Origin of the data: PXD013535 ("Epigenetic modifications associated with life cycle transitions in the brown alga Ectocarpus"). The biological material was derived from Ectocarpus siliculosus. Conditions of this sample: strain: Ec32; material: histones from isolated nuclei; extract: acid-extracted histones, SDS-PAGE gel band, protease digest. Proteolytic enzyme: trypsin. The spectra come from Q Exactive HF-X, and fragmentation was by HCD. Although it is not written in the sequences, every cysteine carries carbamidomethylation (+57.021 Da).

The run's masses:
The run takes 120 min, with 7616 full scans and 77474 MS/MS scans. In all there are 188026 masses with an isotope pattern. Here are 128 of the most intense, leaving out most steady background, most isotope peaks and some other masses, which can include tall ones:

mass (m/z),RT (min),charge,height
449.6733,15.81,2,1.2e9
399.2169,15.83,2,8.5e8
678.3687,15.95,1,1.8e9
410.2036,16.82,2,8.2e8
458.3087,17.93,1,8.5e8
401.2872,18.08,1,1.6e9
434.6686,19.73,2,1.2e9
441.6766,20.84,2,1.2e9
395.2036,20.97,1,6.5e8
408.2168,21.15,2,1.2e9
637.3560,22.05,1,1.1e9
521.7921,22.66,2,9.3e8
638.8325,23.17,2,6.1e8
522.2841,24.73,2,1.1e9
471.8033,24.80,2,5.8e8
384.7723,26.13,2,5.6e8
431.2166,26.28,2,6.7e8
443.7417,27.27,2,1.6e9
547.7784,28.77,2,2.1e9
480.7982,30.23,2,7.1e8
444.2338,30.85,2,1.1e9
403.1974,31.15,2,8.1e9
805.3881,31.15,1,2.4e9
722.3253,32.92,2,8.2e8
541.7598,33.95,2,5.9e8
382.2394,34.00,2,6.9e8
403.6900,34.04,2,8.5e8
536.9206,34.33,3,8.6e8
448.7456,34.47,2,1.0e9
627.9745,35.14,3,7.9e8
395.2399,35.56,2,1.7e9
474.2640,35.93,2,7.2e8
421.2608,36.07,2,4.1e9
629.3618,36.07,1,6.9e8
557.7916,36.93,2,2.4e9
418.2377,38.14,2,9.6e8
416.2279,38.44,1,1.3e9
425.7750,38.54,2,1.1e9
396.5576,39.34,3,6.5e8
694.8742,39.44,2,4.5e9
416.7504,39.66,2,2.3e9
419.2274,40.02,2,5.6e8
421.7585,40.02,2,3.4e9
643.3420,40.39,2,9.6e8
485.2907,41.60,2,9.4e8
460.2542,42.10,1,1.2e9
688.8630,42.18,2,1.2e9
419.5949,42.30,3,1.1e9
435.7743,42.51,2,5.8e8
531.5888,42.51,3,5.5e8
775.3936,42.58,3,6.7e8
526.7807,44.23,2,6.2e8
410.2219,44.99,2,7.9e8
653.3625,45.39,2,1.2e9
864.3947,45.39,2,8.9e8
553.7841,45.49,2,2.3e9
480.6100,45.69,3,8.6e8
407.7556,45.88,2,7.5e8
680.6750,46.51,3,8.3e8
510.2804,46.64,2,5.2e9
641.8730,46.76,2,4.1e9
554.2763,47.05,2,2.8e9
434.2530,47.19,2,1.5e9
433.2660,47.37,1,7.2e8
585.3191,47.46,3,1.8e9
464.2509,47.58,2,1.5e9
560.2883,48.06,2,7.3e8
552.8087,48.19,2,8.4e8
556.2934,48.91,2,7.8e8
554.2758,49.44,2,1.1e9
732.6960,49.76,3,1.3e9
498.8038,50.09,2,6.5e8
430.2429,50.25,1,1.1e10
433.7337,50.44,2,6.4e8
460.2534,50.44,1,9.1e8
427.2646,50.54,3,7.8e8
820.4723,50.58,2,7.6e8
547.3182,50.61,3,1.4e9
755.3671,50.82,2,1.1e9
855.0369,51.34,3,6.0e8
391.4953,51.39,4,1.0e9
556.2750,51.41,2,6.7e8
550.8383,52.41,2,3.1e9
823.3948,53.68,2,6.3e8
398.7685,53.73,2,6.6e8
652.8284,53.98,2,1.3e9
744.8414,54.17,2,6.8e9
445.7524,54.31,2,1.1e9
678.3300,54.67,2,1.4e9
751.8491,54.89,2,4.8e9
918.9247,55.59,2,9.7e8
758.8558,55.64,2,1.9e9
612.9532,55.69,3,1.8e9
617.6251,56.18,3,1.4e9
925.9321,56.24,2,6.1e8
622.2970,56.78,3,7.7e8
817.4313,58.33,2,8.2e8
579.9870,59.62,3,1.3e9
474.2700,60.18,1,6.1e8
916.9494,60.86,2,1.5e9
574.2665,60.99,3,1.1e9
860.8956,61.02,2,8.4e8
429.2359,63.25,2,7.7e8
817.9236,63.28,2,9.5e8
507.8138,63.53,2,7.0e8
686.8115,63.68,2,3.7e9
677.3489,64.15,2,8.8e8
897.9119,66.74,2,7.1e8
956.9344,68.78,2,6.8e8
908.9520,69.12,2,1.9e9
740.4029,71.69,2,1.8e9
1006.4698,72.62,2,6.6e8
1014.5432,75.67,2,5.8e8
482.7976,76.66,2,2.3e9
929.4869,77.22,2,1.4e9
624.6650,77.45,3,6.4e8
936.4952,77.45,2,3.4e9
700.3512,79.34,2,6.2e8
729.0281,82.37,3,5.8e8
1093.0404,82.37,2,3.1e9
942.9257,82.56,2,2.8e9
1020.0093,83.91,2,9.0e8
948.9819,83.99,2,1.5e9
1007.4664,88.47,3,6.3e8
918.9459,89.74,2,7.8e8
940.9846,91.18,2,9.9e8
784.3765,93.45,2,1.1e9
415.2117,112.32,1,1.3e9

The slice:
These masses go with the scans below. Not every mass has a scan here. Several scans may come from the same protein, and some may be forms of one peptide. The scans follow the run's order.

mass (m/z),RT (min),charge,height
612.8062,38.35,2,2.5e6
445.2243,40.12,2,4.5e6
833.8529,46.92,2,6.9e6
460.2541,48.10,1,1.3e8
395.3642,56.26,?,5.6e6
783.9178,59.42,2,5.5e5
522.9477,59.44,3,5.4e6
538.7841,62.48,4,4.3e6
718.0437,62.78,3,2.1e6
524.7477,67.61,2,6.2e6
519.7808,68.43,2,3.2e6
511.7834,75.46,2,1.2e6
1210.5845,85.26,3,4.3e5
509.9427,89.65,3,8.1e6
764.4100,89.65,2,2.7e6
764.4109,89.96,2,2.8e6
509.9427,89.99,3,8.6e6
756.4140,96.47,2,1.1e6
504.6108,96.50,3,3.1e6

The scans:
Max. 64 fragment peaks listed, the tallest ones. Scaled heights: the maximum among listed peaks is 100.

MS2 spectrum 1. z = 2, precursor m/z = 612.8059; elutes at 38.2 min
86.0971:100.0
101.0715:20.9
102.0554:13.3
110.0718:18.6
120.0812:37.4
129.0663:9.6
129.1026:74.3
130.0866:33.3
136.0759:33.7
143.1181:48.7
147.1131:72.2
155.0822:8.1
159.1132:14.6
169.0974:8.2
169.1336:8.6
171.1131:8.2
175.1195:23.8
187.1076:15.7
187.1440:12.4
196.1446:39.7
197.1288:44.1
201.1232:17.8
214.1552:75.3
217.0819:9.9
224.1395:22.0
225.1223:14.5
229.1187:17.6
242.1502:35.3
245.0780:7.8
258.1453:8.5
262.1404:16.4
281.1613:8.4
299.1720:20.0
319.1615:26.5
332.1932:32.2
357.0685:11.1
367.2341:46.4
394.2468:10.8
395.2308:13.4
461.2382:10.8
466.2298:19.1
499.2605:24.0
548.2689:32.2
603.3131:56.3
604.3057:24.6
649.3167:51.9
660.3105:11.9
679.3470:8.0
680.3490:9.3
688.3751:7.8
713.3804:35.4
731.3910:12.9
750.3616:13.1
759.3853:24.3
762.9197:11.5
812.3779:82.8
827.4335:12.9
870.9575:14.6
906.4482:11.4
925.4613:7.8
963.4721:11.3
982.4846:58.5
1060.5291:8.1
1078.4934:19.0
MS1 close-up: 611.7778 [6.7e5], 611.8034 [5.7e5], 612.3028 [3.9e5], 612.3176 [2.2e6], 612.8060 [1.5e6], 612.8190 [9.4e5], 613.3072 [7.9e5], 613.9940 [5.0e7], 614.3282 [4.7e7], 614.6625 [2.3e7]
Annotation: y1 +K = 147.11; y2 +D = 262.14; y3 +G = 319.16; y4 +F = 466.23; b5 = 660.31; b6 +V = 759.39; b7 +F = 906.45; b8 +G = 963.47; b9 +D = 1078.49; y1-H2O = 129.10; y1-NH3 = 130.09; y5-NH3 = 548.27; y6-NH3 = 649.32; a6 = 731.39; L/I immonium = 86.10; E immonium = 102.06; F immonium = 120.08
Candidate peptides:
* RECLTVFGDK [almost certain]
Source protein: UDP-glucose 4-epimerase (Esi_0132_0038, D8LEL5)
Likely also present: QLGIYTSEGQK (2+), giving b2 = 242.15; b3 = 299.17; y3 = 332.19; y4 = 461.24; y7 = 812.38; y8 = 925.46; y9 = 982.48

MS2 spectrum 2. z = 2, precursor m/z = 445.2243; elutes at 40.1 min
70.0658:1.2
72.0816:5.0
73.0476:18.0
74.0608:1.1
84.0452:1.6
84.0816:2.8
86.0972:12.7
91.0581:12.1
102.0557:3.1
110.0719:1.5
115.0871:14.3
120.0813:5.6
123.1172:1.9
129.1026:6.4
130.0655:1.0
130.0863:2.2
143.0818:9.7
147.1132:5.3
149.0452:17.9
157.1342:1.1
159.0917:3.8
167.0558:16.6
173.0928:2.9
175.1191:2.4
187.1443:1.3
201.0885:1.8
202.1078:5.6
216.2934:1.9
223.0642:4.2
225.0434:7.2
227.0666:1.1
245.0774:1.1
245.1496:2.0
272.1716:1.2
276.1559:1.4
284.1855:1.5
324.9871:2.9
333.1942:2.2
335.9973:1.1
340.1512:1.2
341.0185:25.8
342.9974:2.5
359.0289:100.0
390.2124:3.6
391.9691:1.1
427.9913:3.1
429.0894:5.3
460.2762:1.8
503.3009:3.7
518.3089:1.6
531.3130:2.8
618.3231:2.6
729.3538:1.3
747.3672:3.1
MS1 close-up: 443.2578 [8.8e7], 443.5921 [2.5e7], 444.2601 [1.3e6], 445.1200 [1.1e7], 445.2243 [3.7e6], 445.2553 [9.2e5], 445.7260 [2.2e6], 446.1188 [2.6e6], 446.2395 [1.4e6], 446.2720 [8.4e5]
Annotation: y1 +K = 147.11; y2 +W = 333.19; y3 +G = 390.21; y4 +L = 503.30; y5 +D = 618.32; y6 +E = 747.37; b2 +AA = 143.08; y1-H2O = 129.10; y1-NH3 = 130.09; y6-H2O = 729.35; a2 = 115.09; E-H2O immonium = 84.05; K-NH3 immonium = 84.08; L/I immonium = 86.10; E immonium = 102.06; W immonium = 159.09
Candidate peptides:
* AAEDLGWK [almost certain]
Source protein: UDP-glucose 4-epimerase (Esi_0132_0038, D8LEL5)

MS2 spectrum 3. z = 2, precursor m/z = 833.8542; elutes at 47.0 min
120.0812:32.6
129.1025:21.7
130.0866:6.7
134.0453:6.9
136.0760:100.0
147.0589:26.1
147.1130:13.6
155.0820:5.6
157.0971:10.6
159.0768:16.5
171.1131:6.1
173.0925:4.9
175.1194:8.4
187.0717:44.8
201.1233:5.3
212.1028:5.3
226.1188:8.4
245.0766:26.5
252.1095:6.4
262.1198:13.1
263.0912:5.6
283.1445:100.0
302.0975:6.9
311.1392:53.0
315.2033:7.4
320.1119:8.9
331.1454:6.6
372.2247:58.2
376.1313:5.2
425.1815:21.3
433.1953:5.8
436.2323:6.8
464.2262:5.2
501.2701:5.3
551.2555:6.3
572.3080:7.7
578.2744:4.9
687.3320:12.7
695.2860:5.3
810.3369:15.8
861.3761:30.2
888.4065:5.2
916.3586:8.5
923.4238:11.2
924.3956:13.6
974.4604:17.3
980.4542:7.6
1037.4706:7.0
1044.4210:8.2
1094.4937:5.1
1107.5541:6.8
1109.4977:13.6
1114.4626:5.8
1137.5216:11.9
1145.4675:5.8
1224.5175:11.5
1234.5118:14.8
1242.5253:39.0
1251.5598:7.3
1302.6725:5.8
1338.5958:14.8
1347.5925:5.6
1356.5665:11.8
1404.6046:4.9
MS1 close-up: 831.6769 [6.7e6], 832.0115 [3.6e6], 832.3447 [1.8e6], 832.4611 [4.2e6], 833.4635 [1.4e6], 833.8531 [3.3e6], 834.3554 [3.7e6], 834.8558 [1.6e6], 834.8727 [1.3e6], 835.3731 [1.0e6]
Annotation: y1 +D = 134.05; y2 +E = 263.09; y3 +G = 320.11; y4 +I = 433.20; y9 = 916.36; y11 +GA = 1044.42; y12 +T = 1145.47; y13 +P = 1242.53; y14 +N = 1356.57; b2 +YF = 311.14; b3 +N = 425.18; b8 = 888.41; b12 = 1234.51; b13 +I = 1347.59; b14 +G = 1404.60; y2-H2O = 245.08; y3-H2O = 302.10; y13-H2O = 1224.52; a2 = 283.14; internal-TG = 159.08; internal-IG = 171.11; internal-GE = 187.07; internal-NP = 212.10; internal-FN = 262.12; internal-PTGAH = 464.23; internal-PTGAHS = 551.26; F immonium = 120.08; Y immonium = 136.08
Candidate peptides:
* YFNPTGAHSSGDIGED [almost certain]
Source protein: UDP-glucose 4-epimerase (Esi_0132_0038, D8LEL5)

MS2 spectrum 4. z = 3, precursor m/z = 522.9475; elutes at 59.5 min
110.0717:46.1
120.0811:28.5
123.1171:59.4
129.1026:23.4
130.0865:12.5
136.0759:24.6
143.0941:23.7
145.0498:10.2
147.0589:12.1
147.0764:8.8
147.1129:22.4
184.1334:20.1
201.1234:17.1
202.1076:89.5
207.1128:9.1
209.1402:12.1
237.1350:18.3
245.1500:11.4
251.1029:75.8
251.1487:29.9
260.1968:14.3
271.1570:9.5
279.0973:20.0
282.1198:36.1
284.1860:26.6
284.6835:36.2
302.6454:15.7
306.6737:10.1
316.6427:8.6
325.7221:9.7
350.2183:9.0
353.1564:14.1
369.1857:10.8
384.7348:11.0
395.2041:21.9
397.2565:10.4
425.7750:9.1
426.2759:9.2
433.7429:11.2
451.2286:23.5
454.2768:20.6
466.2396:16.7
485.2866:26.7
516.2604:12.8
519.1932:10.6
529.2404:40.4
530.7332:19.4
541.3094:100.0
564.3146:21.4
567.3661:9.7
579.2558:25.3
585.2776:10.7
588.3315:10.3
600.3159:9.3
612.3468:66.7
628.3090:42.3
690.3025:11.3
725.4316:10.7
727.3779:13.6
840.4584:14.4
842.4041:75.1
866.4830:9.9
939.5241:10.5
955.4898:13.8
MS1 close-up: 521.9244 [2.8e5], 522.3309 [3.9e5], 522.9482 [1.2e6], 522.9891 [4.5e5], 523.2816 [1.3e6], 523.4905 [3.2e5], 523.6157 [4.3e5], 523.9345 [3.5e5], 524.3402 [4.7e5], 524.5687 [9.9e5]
Annotation: y1 +K = 147.11; y2 +L = 260.20; y3 +H = 397.26; y4 +G = 454.28; y5 +S = 541.31; y5++ = 271.16; y6 +A = 612.35; y6++ = 306.67; y7 +L = 725.43; y8 +D = 840.46; y9 +V = 939.52; y11++ +HV = 588.33; b2 +DY = 279.10; b4 +IH = 529.24; b5 +V = 628.31; b6 +V = 727.38; b7 +D = 842.40; b8 +L = 955.49; y1-H2O = 129.10; y1-NH3 = 130.09; a2 = 251.10; a5 = 600.32; internal-HV-CO = 209.14; internal-HV = 237.14; internal-IH = 251.15; internal-SGH = 282.12; internal-IHV = 350.22; internal-ASGH = 353.16; internal-SGHL = 395.20; internal-HVVD = 451.23; H immonium = 110.07; Y immonium = 136.08
Candidate peptides:
* DYIHVVDLASGHLK [almost certain]
Source protein: UDP-glucose 4-epimerase (Esi_0132_0038, D8LEL5)

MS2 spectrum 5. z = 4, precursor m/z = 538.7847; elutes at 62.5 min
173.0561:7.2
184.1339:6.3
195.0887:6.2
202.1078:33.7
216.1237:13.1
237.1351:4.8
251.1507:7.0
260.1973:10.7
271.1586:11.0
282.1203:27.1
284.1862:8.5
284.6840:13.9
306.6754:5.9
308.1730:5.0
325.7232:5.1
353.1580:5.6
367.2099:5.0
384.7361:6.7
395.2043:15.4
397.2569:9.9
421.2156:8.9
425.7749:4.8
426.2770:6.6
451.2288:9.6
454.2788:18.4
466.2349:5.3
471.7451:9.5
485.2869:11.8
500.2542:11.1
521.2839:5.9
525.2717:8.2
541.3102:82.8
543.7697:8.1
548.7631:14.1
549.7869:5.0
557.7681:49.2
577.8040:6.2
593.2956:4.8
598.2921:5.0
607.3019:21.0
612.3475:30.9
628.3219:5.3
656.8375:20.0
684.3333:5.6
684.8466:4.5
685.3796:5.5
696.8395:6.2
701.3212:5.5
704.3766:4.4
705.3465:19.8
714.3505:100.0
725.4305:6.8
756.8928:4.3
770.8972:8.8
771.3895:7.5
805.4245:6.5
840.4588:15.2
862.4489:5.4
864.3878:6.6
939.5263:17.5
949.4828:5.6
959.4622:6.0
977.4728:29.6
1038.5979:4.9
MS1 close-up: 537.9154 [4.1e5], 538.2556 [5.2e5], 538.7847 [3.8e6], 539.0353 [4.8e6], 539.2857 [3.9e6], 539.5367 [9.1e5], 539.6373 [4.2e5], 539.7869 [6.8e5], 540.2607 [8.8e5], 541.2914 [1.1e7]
Against scan 4, this peptide measures about 585.29 Da heavier. The peaks in common include scan 4's y4, y5, y5++, y6, y6++, y7, y8 and y9. Moved by the same mass: that scan's b2 to 864.39 (b8 here).
Annotation: y2 +LK = 260.20; y3 +H = 397.26; y4 +G = 454.28; y5 +S = 541.31; y5++ = 271.16; y6 +A = 612.35; y6++ = 306.68; y7 +L = 725.43; y8 +D = 840.46; y9 +V = 939.53; y10 +V = 1038.60; b2 +DG = 173.06; b7 = 701.32; b8 +Y = 864.39; b9 +I = 977.47; b10++ +H = 557.77; b11++ +V = 607.30; b12++ +V = 656.84; b13++ +D = 714.35; b14++ +L = 770.90; b9-H2O = 959.46; b10-H2O++ = 548.76; b11-H2O++ = 598.29; b13-H2O++ = 705.35; internal-GH = 195.09; internal-HV = 237.14; internal-IH = 251.15; internal-SGH = 282.12; internal-GHL = 308.17; internal-ASGH = 353.16; internal-SGHL = 395.20; internal-HVVD = 451.23
Candidate peptides:
* DGTGVRDYIHVVDLASGHLK [almost certain]
Source protein: UDP-glucose 4-epimerase (Esi_0132_0038, D8LEL5)

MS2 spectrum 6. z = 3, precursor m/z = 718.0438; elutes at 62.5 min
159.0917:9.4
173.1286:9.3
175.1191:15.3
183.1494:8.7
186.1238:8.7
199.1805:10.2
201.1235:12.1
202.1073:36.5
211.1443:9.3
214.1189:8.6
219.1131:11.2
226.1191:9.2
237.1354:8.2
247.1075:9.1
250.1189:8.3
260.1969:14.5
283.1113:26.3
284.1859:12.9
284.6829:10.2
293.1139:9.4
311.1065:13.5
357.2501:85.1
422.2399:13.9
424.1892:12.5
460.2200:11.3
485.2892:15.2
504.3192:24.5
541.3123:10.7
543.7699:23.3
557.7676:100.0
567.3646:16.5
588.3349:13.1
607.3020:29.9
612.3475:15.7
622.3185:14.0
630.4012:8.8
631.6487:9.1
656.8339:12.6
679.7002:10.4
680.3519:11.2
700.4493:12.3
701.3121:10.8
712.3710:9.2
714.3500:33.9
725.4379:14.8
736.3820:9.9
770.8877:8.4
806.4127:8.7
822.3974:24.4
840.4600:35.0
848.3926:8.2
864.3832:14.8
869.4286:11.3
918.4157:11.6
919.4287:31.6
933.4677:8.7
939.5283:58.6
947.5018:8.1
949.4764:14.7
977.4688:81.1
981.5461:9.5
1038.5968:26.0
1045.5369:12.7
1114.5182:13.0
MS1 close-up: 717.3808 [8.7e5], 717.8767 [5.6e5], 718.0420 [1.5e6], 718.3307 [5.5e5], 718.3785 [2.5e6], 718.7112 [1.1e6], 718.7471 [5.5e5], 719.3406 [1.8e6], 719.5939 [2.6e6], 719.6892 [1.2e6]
The same neutral mass as scan 5, in a different charge state and at about the same time. The peaks in common include that scan's b14++, y2, y5, y6, y7, y8, y9 and y10.
Annotation: y2 +LK = 260.20; y5 +SGH = 541.31; y6 +A = 612.35; y7 +L = 725.44; y8 +D = 840.46; y9 +V = 939.53; y10 +V = 1038.60; y11++ +H = 588.33; y19+++ = 679.70; b7 = 701.31; b8 +Y = 864.38; b9 +I = 977.47; b10 +H = 1114.52; b10++ = 557.77; b11++ +V = 607.30; b12++ +V = 656.83; b13++ +D = 714.35; b14++ +L = 770.89; b15++ +A = 806.41; y18-H2O++ = 981.55; b8-NH3++ = 424.19; b17-H2O++ = 869.43; a9 = 949.48; precursor-NH3+++ = 712.37; internal-HV = 237.14
Candidate peptides:
* DGTGVRDYIHVVDLASGHLK [almost certain]
Source protein: UDP-glucose 4-epimerase (Esi_0132_0038, D8LEL5)

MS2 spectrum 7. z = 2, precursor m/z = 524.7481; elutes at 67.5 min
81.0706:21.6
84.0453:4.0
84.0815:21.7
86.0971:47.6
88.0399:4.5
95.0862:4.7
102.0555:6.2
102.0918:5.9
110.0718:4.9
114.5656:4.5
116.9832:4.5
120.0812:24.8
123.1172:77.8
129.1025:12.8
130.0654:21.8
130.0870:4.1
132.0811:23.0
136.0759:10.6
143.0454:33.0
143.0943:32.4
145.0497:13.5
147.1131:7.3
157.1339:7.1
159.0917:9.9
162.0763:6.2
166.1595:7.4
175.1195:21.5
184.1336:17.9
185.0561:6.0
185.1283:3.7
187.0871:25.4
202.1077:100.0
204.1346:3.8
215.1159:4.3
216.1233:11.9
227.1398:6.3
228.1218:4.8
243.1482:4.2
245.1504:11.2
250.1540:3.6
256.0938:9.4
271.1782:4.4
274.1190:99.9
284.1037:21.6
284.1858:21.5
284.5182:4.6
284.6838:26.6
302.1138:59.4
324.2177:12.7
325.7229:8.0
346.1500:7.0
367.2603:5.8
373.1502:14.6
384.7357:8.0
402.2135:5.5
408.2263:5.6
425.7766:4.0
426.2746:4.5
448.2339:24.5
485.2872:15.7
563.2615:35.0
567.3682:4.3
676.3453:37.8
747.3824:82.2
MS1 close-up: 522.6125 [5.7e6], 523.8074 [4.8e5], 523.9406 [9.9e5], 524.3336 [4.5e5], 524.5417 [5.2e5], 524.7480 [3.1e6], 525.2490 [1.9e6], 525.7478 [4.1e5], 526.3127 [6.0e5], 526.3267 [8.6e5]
Annotation: y1 +R = 175.12; y3 +CL = 448.23; y4 +D = 563.26; y5 +I = 676.35; y6 +A = 747.38; b2 +DW = 302.11; b3 +A = 373.15; y2-NH3 = 271.18; b2-H2O = 284.10; a1 = 88.04; a2 = 274.12; L/I immonium = 86.10; W immonium = 159.09
Candidate peptides:
* DWAIDCLR [almost certain]
Source protein: UDP-glucose 4-epimerase (Esi_0132_0038, D8LEL5)

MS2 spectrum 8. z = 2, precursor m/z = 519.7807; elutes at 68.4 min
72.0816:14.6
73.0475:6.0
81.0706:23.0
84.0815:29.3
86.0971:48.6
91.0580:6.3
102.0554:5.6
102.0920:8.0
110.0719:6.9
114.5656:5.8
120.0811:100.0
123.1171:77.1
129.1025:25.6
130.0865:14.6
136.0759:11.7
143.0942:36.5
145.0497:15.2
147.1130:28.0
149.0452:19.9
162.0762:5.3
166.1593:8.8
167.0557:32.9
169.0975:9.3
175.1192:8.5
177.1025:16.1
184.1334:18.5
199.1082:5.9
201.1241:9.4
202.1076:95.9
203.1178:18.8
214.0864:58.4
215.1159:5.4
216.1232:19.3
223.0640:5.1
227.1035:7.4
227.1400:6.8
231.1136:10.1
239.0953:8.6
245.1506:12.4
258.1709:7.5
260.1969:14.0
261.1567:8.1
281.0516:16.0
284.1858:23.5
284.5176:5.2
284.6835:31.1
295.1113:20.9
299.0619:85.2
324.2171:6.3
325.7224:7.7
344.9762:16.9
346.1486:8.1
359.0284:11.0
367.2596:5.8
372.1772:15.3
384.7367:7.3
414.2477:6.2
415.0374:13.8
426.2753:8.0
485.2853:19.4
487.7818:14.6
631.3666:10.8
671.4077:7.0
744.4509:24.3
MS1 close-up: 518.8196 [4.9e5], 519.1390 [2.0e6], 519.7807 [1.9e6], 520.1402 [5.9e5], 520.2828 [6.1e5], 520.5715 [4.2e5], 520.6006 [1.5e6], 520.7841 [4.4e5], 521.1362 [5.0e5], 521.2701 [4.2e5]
Annotation: y1 +K = 147.11; y2 +L = 260.20; y5 +EEI = 631.37; y6 +I = 744.45; b2 +FM(+15.99) = 295.11; y1-H2O = 129.10; y1-NH3 = 130.09; b2-CH4SO = 231.11; precursor-CH4SO++ = 487.78; internal-IEE = 372.18; K-NH3 immonium = 84.08; L/I immonium = 86.10; E immonium = 102.06; F immonium = 120.08
Candidate peptides:
* FM(+15.99)IEEILK [almost certain]
Source protein: UDP-glucose 4-epimerase (Esi_0132_0038, D8LEL5)

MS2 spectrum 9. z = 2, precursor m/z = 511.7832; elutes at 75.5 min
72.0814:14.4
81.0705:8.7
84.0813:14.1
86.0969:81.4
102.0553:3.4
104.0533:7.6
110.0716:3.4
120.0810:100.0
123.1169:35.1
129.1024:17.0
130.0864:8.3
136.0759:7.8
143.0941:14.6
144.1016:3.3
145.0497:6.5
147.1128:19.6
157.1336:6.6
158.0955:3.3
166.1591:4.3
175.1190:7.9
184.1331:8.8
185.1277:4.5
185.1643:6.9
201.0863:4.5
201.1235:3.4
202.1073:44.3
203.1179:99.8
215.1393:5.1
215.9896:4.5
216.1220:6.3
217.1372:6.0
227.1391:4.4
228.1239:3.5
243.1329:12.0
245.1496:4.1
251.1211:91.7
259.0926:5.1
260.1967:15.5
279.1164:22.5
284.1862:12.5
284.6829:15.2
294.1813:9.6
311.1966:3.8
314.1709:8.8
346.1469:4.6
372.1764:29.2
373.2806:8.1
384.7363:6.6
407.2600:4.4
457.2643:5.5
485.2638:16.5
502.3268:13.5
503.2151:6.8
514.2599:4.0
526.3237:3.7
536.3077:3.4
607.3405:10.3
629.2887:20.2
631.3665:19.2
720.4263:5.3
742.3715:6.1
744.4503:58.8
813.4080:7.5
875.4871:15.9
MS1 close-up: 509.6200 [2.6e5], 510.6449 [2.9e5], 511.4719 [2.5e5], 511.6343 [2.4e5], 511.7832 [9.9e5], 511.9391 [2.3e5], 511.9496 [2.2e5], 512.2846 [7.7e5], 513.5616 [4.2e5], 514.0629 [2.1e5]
Against scan 8, the neutral mass is about 16.00 Da lighter. Recurring here: scan 8's y1, y2, y5 and y6. Moved by the same mass: that scan's b2 to 279.12.
Annotation: y1 +K = 147.11; y2 +L = 260.20; y3 +I = 373.28; y4 +E = 502.33; y5 +E = 631.37; y6 +I = 744.45; y7 +M = 875.49; b2 +FM = 279.12; y1-H2O = 129.10; y1-NH3 = 130.09; a2 = 251.12; internal-IE-CO = 215.14; internal-IE = 243.13; internal-EE = 259.09; internal-IEE = 372.18; internal-IEEI = 485.26; internal-MIEE = 503.22; K-NH3 immonium = 84.08; L/I immonium = 86.10; E immonium = 102.06; M immonium = 104.05; F immonium = 120.08
Candidate peptides:
* FMIEEILK [almost certain]
Source protein: UDP-glucose 4-epimerase (Esi_0132_0038, D8LEL5)

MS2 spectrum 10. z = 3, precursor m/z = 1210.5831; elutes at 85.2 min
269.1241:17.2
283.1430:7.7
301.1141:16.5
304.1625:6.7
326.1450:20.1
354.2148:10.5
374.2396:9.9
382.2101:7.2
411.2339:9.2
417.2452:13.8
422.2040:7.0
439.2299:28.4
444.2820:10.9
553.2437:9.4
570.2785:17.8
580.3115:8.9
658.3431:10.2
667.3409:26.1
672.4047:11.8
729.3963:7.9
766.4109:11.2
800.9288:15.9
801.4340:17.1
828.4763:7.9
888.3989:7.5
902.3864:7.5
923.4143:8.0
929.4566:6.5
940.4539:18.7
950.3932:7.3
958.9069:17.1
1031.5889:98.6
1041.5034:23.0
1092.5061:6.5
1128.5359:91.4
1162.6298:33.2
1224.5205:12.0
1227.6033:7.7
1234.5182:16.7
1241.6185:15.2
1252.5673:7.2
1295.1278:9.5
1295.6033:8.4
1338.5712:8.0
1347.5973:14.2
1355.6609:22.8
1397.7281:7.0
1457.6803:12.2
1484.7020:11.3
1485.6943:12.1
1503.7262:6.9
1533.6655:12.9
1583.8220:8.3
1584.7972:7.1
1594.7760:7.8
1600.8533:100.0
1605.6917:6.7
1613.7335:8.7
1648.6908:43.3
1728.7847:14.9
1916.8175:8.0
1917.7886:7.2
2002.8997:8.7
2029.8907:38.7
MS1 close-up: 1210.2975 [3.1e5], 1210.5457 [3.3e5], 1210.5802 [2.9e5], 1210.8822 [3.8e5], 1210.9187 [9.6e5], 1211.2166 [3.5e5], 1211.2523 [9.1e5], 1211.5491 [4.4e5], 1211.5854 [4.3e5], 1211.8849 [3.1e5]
Relative to scan 3, the neutral mass is about 1963.03 Da heavier. Recurring here: scan 3's b8, b12 and b13.
Annotation: y4 = 374.24; y7 +AQV = 672.40; y10 +PYV = 1031.59; y11 +M = 1162.63; y15 = 1600.85; y15++ = 800.93; b8 = 888.40; b12 = 1234.52; b13 +I = 1347.60; b15 +GE = 1533.67; b16 +D = 1648.69; b19 +PNG = 1916.82; b19++ = 958.91; b20 +I = 2029.89; y15-NH3 = 1583.82; y32-NH3++ = 1594.78; b19-NH3++ = 950.39; a2 = 283.14; internal-PNG = 269.12; internal-PNN = 326.15; internal-PNGI = 382.21; internal-IPNN = 439.23; y15++ iso1 = 801.43
Candidate peptides:
* YFNPTGAHSSGDIGEDPNGIPNNLMPYVAQVAVGK [highly likely]
Source protein: UDP-glucose 4-epimerase (Esi_0132_0038, D8LEL5)

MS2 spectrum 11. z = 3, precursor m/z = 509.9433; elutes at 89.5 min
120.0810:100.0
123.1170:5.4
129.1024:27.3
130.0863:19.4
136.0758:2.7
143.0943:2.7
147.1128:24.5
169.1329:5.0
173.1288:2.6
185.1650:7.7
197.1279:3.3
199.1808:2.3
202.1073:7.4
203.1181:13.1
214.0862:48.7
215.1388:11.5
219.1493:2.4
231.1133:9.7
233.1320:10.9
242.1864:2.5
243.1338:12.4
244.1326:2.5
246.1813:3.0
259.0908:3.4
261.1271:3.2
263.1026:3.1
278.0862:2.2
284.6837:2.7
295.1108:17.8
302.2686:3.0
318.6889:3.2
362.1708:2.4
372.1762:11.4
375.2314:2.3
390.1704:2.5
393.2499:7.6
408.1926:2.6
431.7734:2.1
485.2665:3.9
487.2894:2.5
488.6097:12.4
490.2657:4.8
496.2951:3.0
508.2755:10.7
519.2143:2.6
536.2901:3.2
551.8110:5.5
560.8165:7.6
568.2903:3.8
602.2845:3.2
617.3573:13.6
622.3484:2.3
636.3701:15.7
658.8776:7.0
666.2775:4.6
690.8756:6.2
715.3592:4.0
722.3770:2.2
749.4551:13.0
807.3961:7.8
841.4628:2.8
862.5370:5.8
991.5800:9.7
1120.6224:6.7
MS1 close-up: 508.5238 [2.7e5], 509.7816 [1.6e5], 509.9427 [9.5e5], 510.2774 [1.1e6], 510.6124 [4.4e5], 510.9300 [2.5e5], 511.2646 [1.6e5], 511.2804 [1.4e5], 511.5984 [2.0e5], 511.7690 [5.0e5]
Against scan 8, this peptide measures about 489.26 Da heavier. The peaks in common include scan 8's b2 and y1. Moved by the same mass: scan 8's y2 to 749.46 (y6 here), y5 to 1120.62 (y9 here).
Annotation: y1 +K = 147.11; y2 +V = 246.18; y3 +F = 393.25; y3++ = 197.13; y4 +D = 508.28; y5 +K = 636.37; y5++ = 318.69; y6 +L = 749.46; y6++ = 375.23; y7 +I = 862.54; y7++ = 431.77; y8 +E = 991.58; y8++ = 496.30; y9 +E = 1120.62; y9++ = 560.82; y10++ +I = 617.36; y11++ +M(+15.99) = 690.88; b2 +FM(+15.99) = 295.11; b3 +I = 408.19; b5 +EE = 666.28; b9++ = 568.29; y1-H2O = 129.10; y1-NH3 = 130.09; y4-H2O = 490.27; y8-H2O++ = 487.29; y9-H2O++ = 551.81; y11-CH4SO++ = 658.88; b2-CH4SO = 231.11; b5-CH4SO = 602.28; precursor-CH4SO+++ = 488.61; internal-IE-CO = 215.14; internal-M(+15.99)I-CO = 233.13; internal-LK = 242.19; internal-IE = 243.13; internal-EE = 259.09; internal-M(+15.99)I = 261.13; internal-DF = 263.10; internal-DFV = 362.17; internal-IEE = 372.18; internal-M(+15.99)IE = 390.17; internal-M(+15.99)IEE = 519.21; F immonium = 120.08
Candidate peptides:
* FM(+15.99)IEEILKDFVK [almost certain]
Source protein: UDP-glucose 4-epimerase (Esi_0132_0038, D8LEL5)

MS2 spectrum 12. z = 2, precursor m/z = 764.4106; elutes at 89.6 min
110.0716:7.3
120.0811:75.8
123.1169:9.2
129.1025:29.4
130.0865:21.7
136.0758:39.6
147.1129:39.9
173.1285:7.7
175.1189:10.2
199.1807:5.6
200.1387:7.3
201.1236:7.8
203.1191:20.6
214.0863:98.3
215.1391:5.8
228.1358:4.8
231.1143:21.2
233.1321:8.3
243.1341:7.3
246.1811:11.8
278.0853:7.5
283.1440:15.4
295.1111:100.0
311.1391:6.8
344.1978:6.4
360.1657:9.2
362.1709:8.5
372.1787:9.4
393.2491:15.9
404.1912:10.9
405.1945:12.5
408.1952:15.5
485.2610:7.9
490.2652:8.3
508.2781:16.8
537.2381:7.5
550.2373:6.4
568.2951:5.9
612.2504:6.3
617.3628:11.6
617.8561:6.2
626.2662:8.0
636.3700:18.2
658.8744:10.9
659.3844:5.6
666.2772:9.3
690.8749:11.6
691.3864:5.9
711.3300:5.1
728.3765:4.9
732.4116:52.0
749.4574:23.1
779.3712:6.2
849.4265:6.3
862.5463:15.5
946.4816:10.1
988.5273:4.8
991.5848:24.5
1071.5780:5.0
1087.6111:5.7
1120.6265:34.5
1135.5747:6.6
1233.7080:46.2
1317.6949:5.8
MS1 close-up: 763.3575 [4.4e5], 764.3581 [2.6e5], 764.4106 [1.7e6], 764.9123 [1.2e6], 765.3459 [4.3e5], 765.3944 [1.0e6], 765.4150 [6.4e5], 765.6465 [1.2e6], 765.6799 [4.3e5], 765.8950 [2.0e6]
The same neutral mass as scan 11, in a different charge state and at about the same time. The peaks in common include scan 11's y4, y5, y6, y7, y8, y9, y10++ and y11++.
Annotation: y1 +K = 147.11; y2 +V = 246.18; y3 +F = 393.25; y4 +D = 508.28; y5 +K = 636.37; y6 +L = 749.46; y7 +I = 862.55; y8 +E = 991.58; y9 +E = 1120.63; y10 +I = 1233.71; y10++ = 617.36; y11++ +M(+15.99) = 690.87; b2 +FM(+15.99) = 295.11; b3 +I = 408.20; b4 +E = 537.24; b5 +E = 666.28; b6 +I = 779.37; b9 +LKD = 1135.57; b9++ = 568.30; y1-H2O = 129.10; y1-NH3 = 130.09; y4-H2O = 490.27; y11-CH4SO++ = 658.87; b2-CH4SO = 231.11; b3-CH4SO = 344.20; b9-CH4SO = 1071.58; precursor-CH4SO++ = 732.41; internal-IE-CO = 215.14; internal-IE = 243.13; internal-DFV = 362.17; internal-IEE = 372.18; internal-IEEI = 485.26; F immonium = 120.08
Candidate peptides:
* FM(+15.99)IEEILKDFVK [almost certain]
Source protein: UDP-glucose 4-epimerase (Esi_0132_0038, D8LEL5)

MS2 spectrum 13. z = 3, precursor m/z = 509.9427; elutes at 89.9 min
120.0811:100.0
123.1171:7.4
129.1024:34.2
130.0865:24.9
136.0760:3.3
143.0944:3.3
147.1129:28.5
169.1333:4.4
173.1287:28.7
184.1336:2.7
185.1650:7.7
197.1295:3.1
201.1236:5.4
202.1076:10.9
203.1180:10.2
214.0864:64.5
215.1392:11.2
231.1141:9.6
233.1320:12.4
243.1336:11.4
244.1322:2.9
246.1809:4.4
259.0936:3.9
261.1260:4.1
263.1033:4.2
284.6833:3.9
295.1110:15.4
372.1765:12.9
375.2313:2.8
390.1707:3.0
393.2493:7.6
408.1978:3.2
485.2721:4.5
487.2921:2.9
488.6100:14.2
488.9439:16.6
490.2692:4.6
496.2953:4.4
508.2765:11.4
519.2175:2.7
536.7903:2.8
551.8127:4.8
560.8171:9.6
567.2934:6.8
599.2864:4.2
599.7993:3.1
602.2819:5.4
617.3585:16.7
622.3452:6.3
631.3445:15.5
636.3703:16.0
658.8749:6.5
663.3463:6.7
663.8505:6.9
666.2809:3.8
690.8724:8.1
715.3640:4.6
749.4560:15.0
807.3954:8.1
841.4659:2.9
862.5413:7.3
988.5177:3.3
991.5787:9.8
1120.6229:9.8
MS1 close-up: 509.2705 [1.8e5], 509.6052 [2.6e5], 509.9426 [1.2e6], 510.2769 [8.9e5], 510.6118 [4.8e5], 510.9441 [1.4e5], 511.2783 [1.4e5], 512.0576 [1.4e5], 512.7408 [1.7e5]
The same neutral mass as scan 12, at another charge and at about the same time. The peaks in common include scan 12's y4, y5, y6, y7, y8, y9, y10++ and y11++.
Annotation: y1 +K = 147.11; y2 +V = 246.18; y3 +F = 393.25; y3++ = 197.13; y4 +D = 508.28; y5 +K = 636.37; y6 +L = 749.46; y6++ = 375.23; y7 +I = 862.54; y8 +E = 991.58; y8++ = 496.30; y9 +E = 1120.62; y9++ = 560.82; y10++ +I = 617.36; y11++ +M(+15.99) = 690.87; b2 +FM(+15.99) = 295.11; b3 +I = 408.20; b5 +EE = 666.28; y1-H2O = 129.10; y1-NH3 = 130.09; y4-H2O = 490.27; y8-H2O++ = 487.29; y9-H2O++ = 551.81; y11-CH4SO++ = 658.87; b2-CH4SO = 231.11; b5-CH4SO = 602.28; b6-CH4SO = 715.36; precursor-CH4SO+++ = 488.61; internal-IE-CO = 215.14; internal-M(+15.99)I-CO = 233.13; internal-IE = 243.13; internal-EE = 259.09; internal-M(+15.99)I = 261.13; internal-DF = 263.10; internal-IEE = 372.18; internal-M(+15.99)IE = 390.17; F immonium = 120.08; precursor-CH4SO+++ iso1 = 488.94
Candidate peptides:
* FM(+15.99)IEEILKDFVK [almost certain]
Source protein: UDP-glucose 4-epimerase (Esi_0132_0038, D8LEL5)

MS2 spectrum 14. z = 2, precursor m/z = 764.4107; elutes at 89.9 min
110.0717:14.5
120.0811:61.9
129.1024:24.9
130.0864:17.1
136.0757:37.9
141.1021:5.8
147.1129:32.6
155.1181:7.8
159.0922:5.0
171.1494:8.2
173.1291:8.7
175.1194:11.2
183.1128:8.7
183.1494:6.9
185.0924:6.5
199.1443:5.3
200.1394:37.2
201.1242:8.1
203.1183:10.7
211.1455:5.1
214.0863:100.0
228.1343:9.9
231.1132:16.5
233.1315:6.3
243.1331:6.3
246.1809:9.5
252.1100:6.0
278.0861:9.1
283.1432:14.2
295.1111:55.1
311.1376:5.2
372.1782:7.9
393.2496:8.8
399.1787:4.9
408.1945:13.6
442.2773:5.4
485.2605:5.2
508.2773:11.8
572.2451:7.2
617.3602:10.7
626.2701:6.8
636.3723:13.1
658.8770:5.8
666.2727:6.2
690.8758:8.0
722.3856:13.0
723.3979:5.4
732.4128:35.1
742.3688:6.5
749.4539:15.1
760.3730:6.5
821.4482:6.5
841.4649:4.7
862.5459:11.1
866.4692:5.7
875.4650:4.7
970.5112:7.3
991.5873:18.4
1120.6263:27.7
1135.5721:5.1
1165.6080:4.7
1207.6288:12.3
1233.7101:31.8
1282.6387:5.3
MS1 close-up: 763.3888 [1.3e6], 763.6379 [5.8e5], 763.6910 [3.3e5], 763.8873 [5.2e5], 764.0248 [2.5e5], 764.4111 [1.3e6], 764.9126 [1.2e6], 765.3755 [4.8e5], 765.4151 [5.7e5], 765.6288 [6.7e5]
Same precursor as scan 12 and at about the same time. Shared peaks include that scan's y5, y6, y7, y8, y9, y10, y10++ and y11++.
Annotation: y1 +K = 147.11; y2 +V = 246.18; y3 +F = 393.25; y4 +D = 508.28; y5 +K = 636.37; y6 +L = 749.45; y7 +I = 862.55; y8 +E = 991.59; y9 +E = 1120.63; y10 +I = 1233.71; y10++ = 617.36; y11++ +M(+15.99) = 690.88; b2 +FM(+15.99) = 295.11; b3 +I = 408.19; b9 = 1135.57; b10 +F = 1282.64; y1-H2O = 129.10; y1-NH3 = 130.09; y11-CH4SO++ = 658.88; b2-CH4SO = 231.11; precursor-CH4SO++ = 732.41; internal-IE = 243.13; internal-IEE = 372.18; internal-IEEI = 485.26; F immonium = 120.08
Candidate peptides:
* FM(+15.99)IEEILKDFVK [almost certain]
Source protein: UDP-glucose 4-epimerase (Esi_0132_0038, D8LEL5)

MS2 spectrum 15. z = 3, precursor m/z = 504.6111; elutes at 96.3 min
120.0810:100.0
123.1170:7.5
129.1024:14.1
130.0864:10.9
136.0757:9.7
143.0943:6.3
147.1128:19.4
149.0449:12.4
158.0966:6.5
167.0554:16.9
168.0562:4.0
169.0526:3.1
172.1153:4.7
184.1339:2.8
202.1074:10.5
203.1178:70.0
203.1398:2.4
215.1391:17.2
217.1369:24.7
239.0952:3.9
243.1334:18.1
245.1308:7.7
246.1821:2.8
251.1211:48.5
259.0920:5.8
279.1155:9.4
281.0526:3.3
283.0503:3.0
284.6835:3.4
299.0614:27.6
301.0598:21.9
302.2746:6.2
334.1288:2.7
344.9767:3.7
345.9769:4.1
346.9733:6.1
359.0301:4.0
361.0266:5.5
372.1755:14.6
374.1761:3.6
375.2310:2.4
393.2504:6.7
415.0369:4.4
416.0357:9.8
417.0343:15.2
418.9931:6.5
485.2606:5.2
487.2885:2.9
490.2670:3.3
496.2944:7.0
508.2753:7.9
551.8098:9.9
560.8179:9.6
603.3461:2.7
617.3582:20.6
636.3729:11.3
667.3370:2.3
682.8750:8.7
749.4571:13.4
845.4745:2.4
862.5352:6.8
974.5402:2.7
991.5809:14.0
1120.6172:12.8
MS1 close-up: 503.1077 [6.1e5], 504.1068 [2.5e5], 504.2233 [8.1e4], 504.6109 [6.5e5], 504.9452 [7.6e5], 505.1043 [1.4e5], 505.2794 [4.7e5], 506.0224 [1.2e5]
Relative to scan 13, this peptide measures about 15.99 Da lighter. Recurring here: scan 13's y6, y6++, y7, y8, y8++, y9, y9++ and y10++. Shifted by that mass, divided by the ion's charge: that scan's b2 to 279.12, y11++ to 682.88.
Annotation: y1 +K = 147.11; y2 +V = 246.18; y3 +F = 393.25; y4 +D = 508.28; y5 +K = 636.37; y6 +L = 749.46; y6++ = 375.23; y7 +I = 862.54; y8 +E = 991.58; y8++ = 496.29; y9 +E = 1120.62; y9++ = 560.82; y10++ +I = 617.36; y11++ +M = 682.88; b2 +FM = 279.12; y1-H2O = 129.10; y1-NH3 = 130.09; y4-H2O = 490.27; y8-NH3 = 974.54; y8-H2O++ = 487.29; y9-H2O++ = 551.81; a2 = 251.12; internal-IE-CO = 215.14; internal-MI-CO = 217.14; internal-IE = 243.13; internal-MI = 245.13; internal-EE = 259.09; internal-IEE = 372.18; internal-MIE = 374.18; internal-IEEI = 485.26; F immonium = 120.08
Candidate peptides:
* FMIEEILKDFVK [almost certain]
Source protein: UDP-glucose 4-epimerase (Esi_0132_0038, D8LEL5)

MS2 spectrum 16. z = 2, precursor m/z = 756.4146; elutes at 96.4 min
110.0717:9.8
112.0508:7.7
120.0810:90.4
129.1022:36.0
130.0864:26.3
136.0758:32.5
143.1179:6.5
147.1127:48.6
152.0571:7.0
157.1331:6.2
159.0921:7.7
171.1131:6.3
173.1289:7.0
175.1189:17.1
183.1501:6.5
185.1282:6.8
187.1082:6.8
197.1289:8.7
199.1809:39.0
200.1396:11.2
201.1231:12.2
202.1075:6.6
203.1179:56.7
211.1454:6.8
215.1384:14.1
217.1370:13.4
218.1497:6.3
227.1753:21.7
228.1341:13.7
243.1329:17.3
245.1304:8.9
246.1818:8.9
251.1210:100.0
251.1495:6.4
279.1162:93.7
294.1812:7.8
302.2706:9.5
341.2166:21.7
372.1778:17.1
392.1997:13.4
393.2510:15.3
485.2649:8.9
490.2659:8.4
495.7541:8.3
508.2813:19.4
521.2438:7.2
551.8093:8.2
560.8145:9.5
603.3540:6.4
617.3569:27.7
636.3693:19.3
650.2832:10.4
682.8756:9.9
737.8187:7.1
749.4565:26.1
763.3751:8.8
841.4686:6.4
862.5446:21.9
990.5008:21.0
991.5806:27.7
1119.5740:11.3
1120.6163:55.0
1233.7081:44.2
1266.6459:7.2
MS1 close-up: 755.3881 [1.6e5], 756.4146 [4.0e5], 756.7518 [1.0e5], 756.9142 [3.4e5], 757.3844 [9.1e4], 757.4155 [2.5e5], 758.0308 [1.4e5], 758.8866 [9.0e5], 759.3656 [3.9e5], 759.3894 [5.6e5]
Same neutral mass as scan 15, in a different charge state and at about the same time. Shared peaks include scan 15's y5, y6, y7, y8, y9, y9++, y10++ and y11++.
Annotation: y1 +K = 147.11; y2 +V = 246.18; y3 +F = 393.25; y4 +D = 508.28; y5 +K = 636.37; y6 +L = 749.46; y7 +I = 862.54; y8 +E = 991.58; y9 +E = 1120.62; y9++ = 560.81; y10 +I = 1233.71; y10++ = 617.36; y11++ +M = 682.88; b2 +FM = 279.12; b3 +I = 392.20; b4 +E = 521.24; b5 +E = 650.28; b6 +I = 763.38; b9 +LKD = 1119.57; b10 +F = 1266.65; y1-H2O = 129.10; y1-NH3 = 130.09; y4-H2O = 490.27; y9-H2O++ = 551.81; a2 = 251.12; internal-IL-CO = 199.18; internal-IE-CO = 215.14; internal-MI-CO = 217.14; internal-IL = 227.18; internal-IE = 243.13; internal-MI = 245.13; internal-IEE = 372.18; F immonium = 120.08
Candidate peptides:
* FMIEEILKDFVK [almost certain]
Source protein: UDP-glucose 4-epimerase (Esi_0132_0038, D8LEL5)

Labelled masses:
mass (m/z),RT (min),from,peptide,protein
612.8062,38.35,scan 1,RECLTVFGDK,UDP-glucose 4-epimerase (D8LEL5)
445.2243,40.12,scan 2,AAEDLGWK,UDP-glucose 4-epimerase (D8LEL5)
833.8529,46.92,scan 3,YFNPTGAHSSGDIGED,UDP-glucose 4-epimerase (D8LEL5)
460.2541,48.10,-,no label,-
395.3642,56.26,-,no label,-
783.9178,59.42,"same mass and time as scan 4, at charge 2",DYIHVVDLASGHLK,UDP-glucose 4-epimerase (D8LEL5)
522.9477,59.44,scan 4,DYIHVVDLASGHLK,UDP-glucose 4-epimerase (D8LEL5)
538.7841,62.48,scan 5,DGTGVRDYIHVVDLASGHLK,UDP-glucose 4-epimerase (D8LEL5)
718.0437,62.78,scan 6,DGTGVRDYIHVVDLASGHLK,UDP-glucose 4-epimerase (D8LEL5)
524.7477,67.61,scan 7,DWAIDCLR,UDP-glucose 4-epimerase (D8LEL5)
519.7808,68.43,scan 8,FM(+15.99)IEEILK,UDP-glucose 4-epimerase (D8LEL5)
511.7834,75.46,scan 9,FMIEEILK,UDP-glucose 4-epimerase (D8LEL5)
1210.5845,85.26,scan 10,YFNPTGAHSSGDIGEDPNGIPNNLMPYVAQVAVGK,UDP-glucose 4-epimerase (D8LEL5)
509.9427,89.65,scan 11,FM(+15.99)IEEILKDFVK,UDP-glucose 4-epimerase (D8LEL5)
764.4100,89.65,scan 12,FM(+15.99)IEEILKDFVK,UDP-glucose 4-epimerase (D8LEL5)
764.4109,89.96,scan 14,FM(+15.99)IEEILKDFVK,UDP-glucose 4-epimerase (D8LEL5)
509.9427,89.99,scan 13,FM(+15.99)IEEILKDFVK,UDP-glucose 4-epimerase (D8LEL5)
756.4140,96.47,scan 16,FMIEEILKDFVK,UDP-glucose 4-epimerase (D8LEL5)
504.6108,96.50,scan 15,FMIEEILKDFVK,UDP-glucose 4-epimerase (D8LEL5)

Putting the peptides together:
- Scans 1, 2, 3, 4, 5, 6, 7, 8, 9, 10, 11, 12, 13, 14, 15 and 16: 9 peptides of UDP-glucose 4-epimerase (Esi_0132_0038, D8LEL5). These scans cover residues 95-106, 112-164, 169-188 and 250-257 of its 282 residues.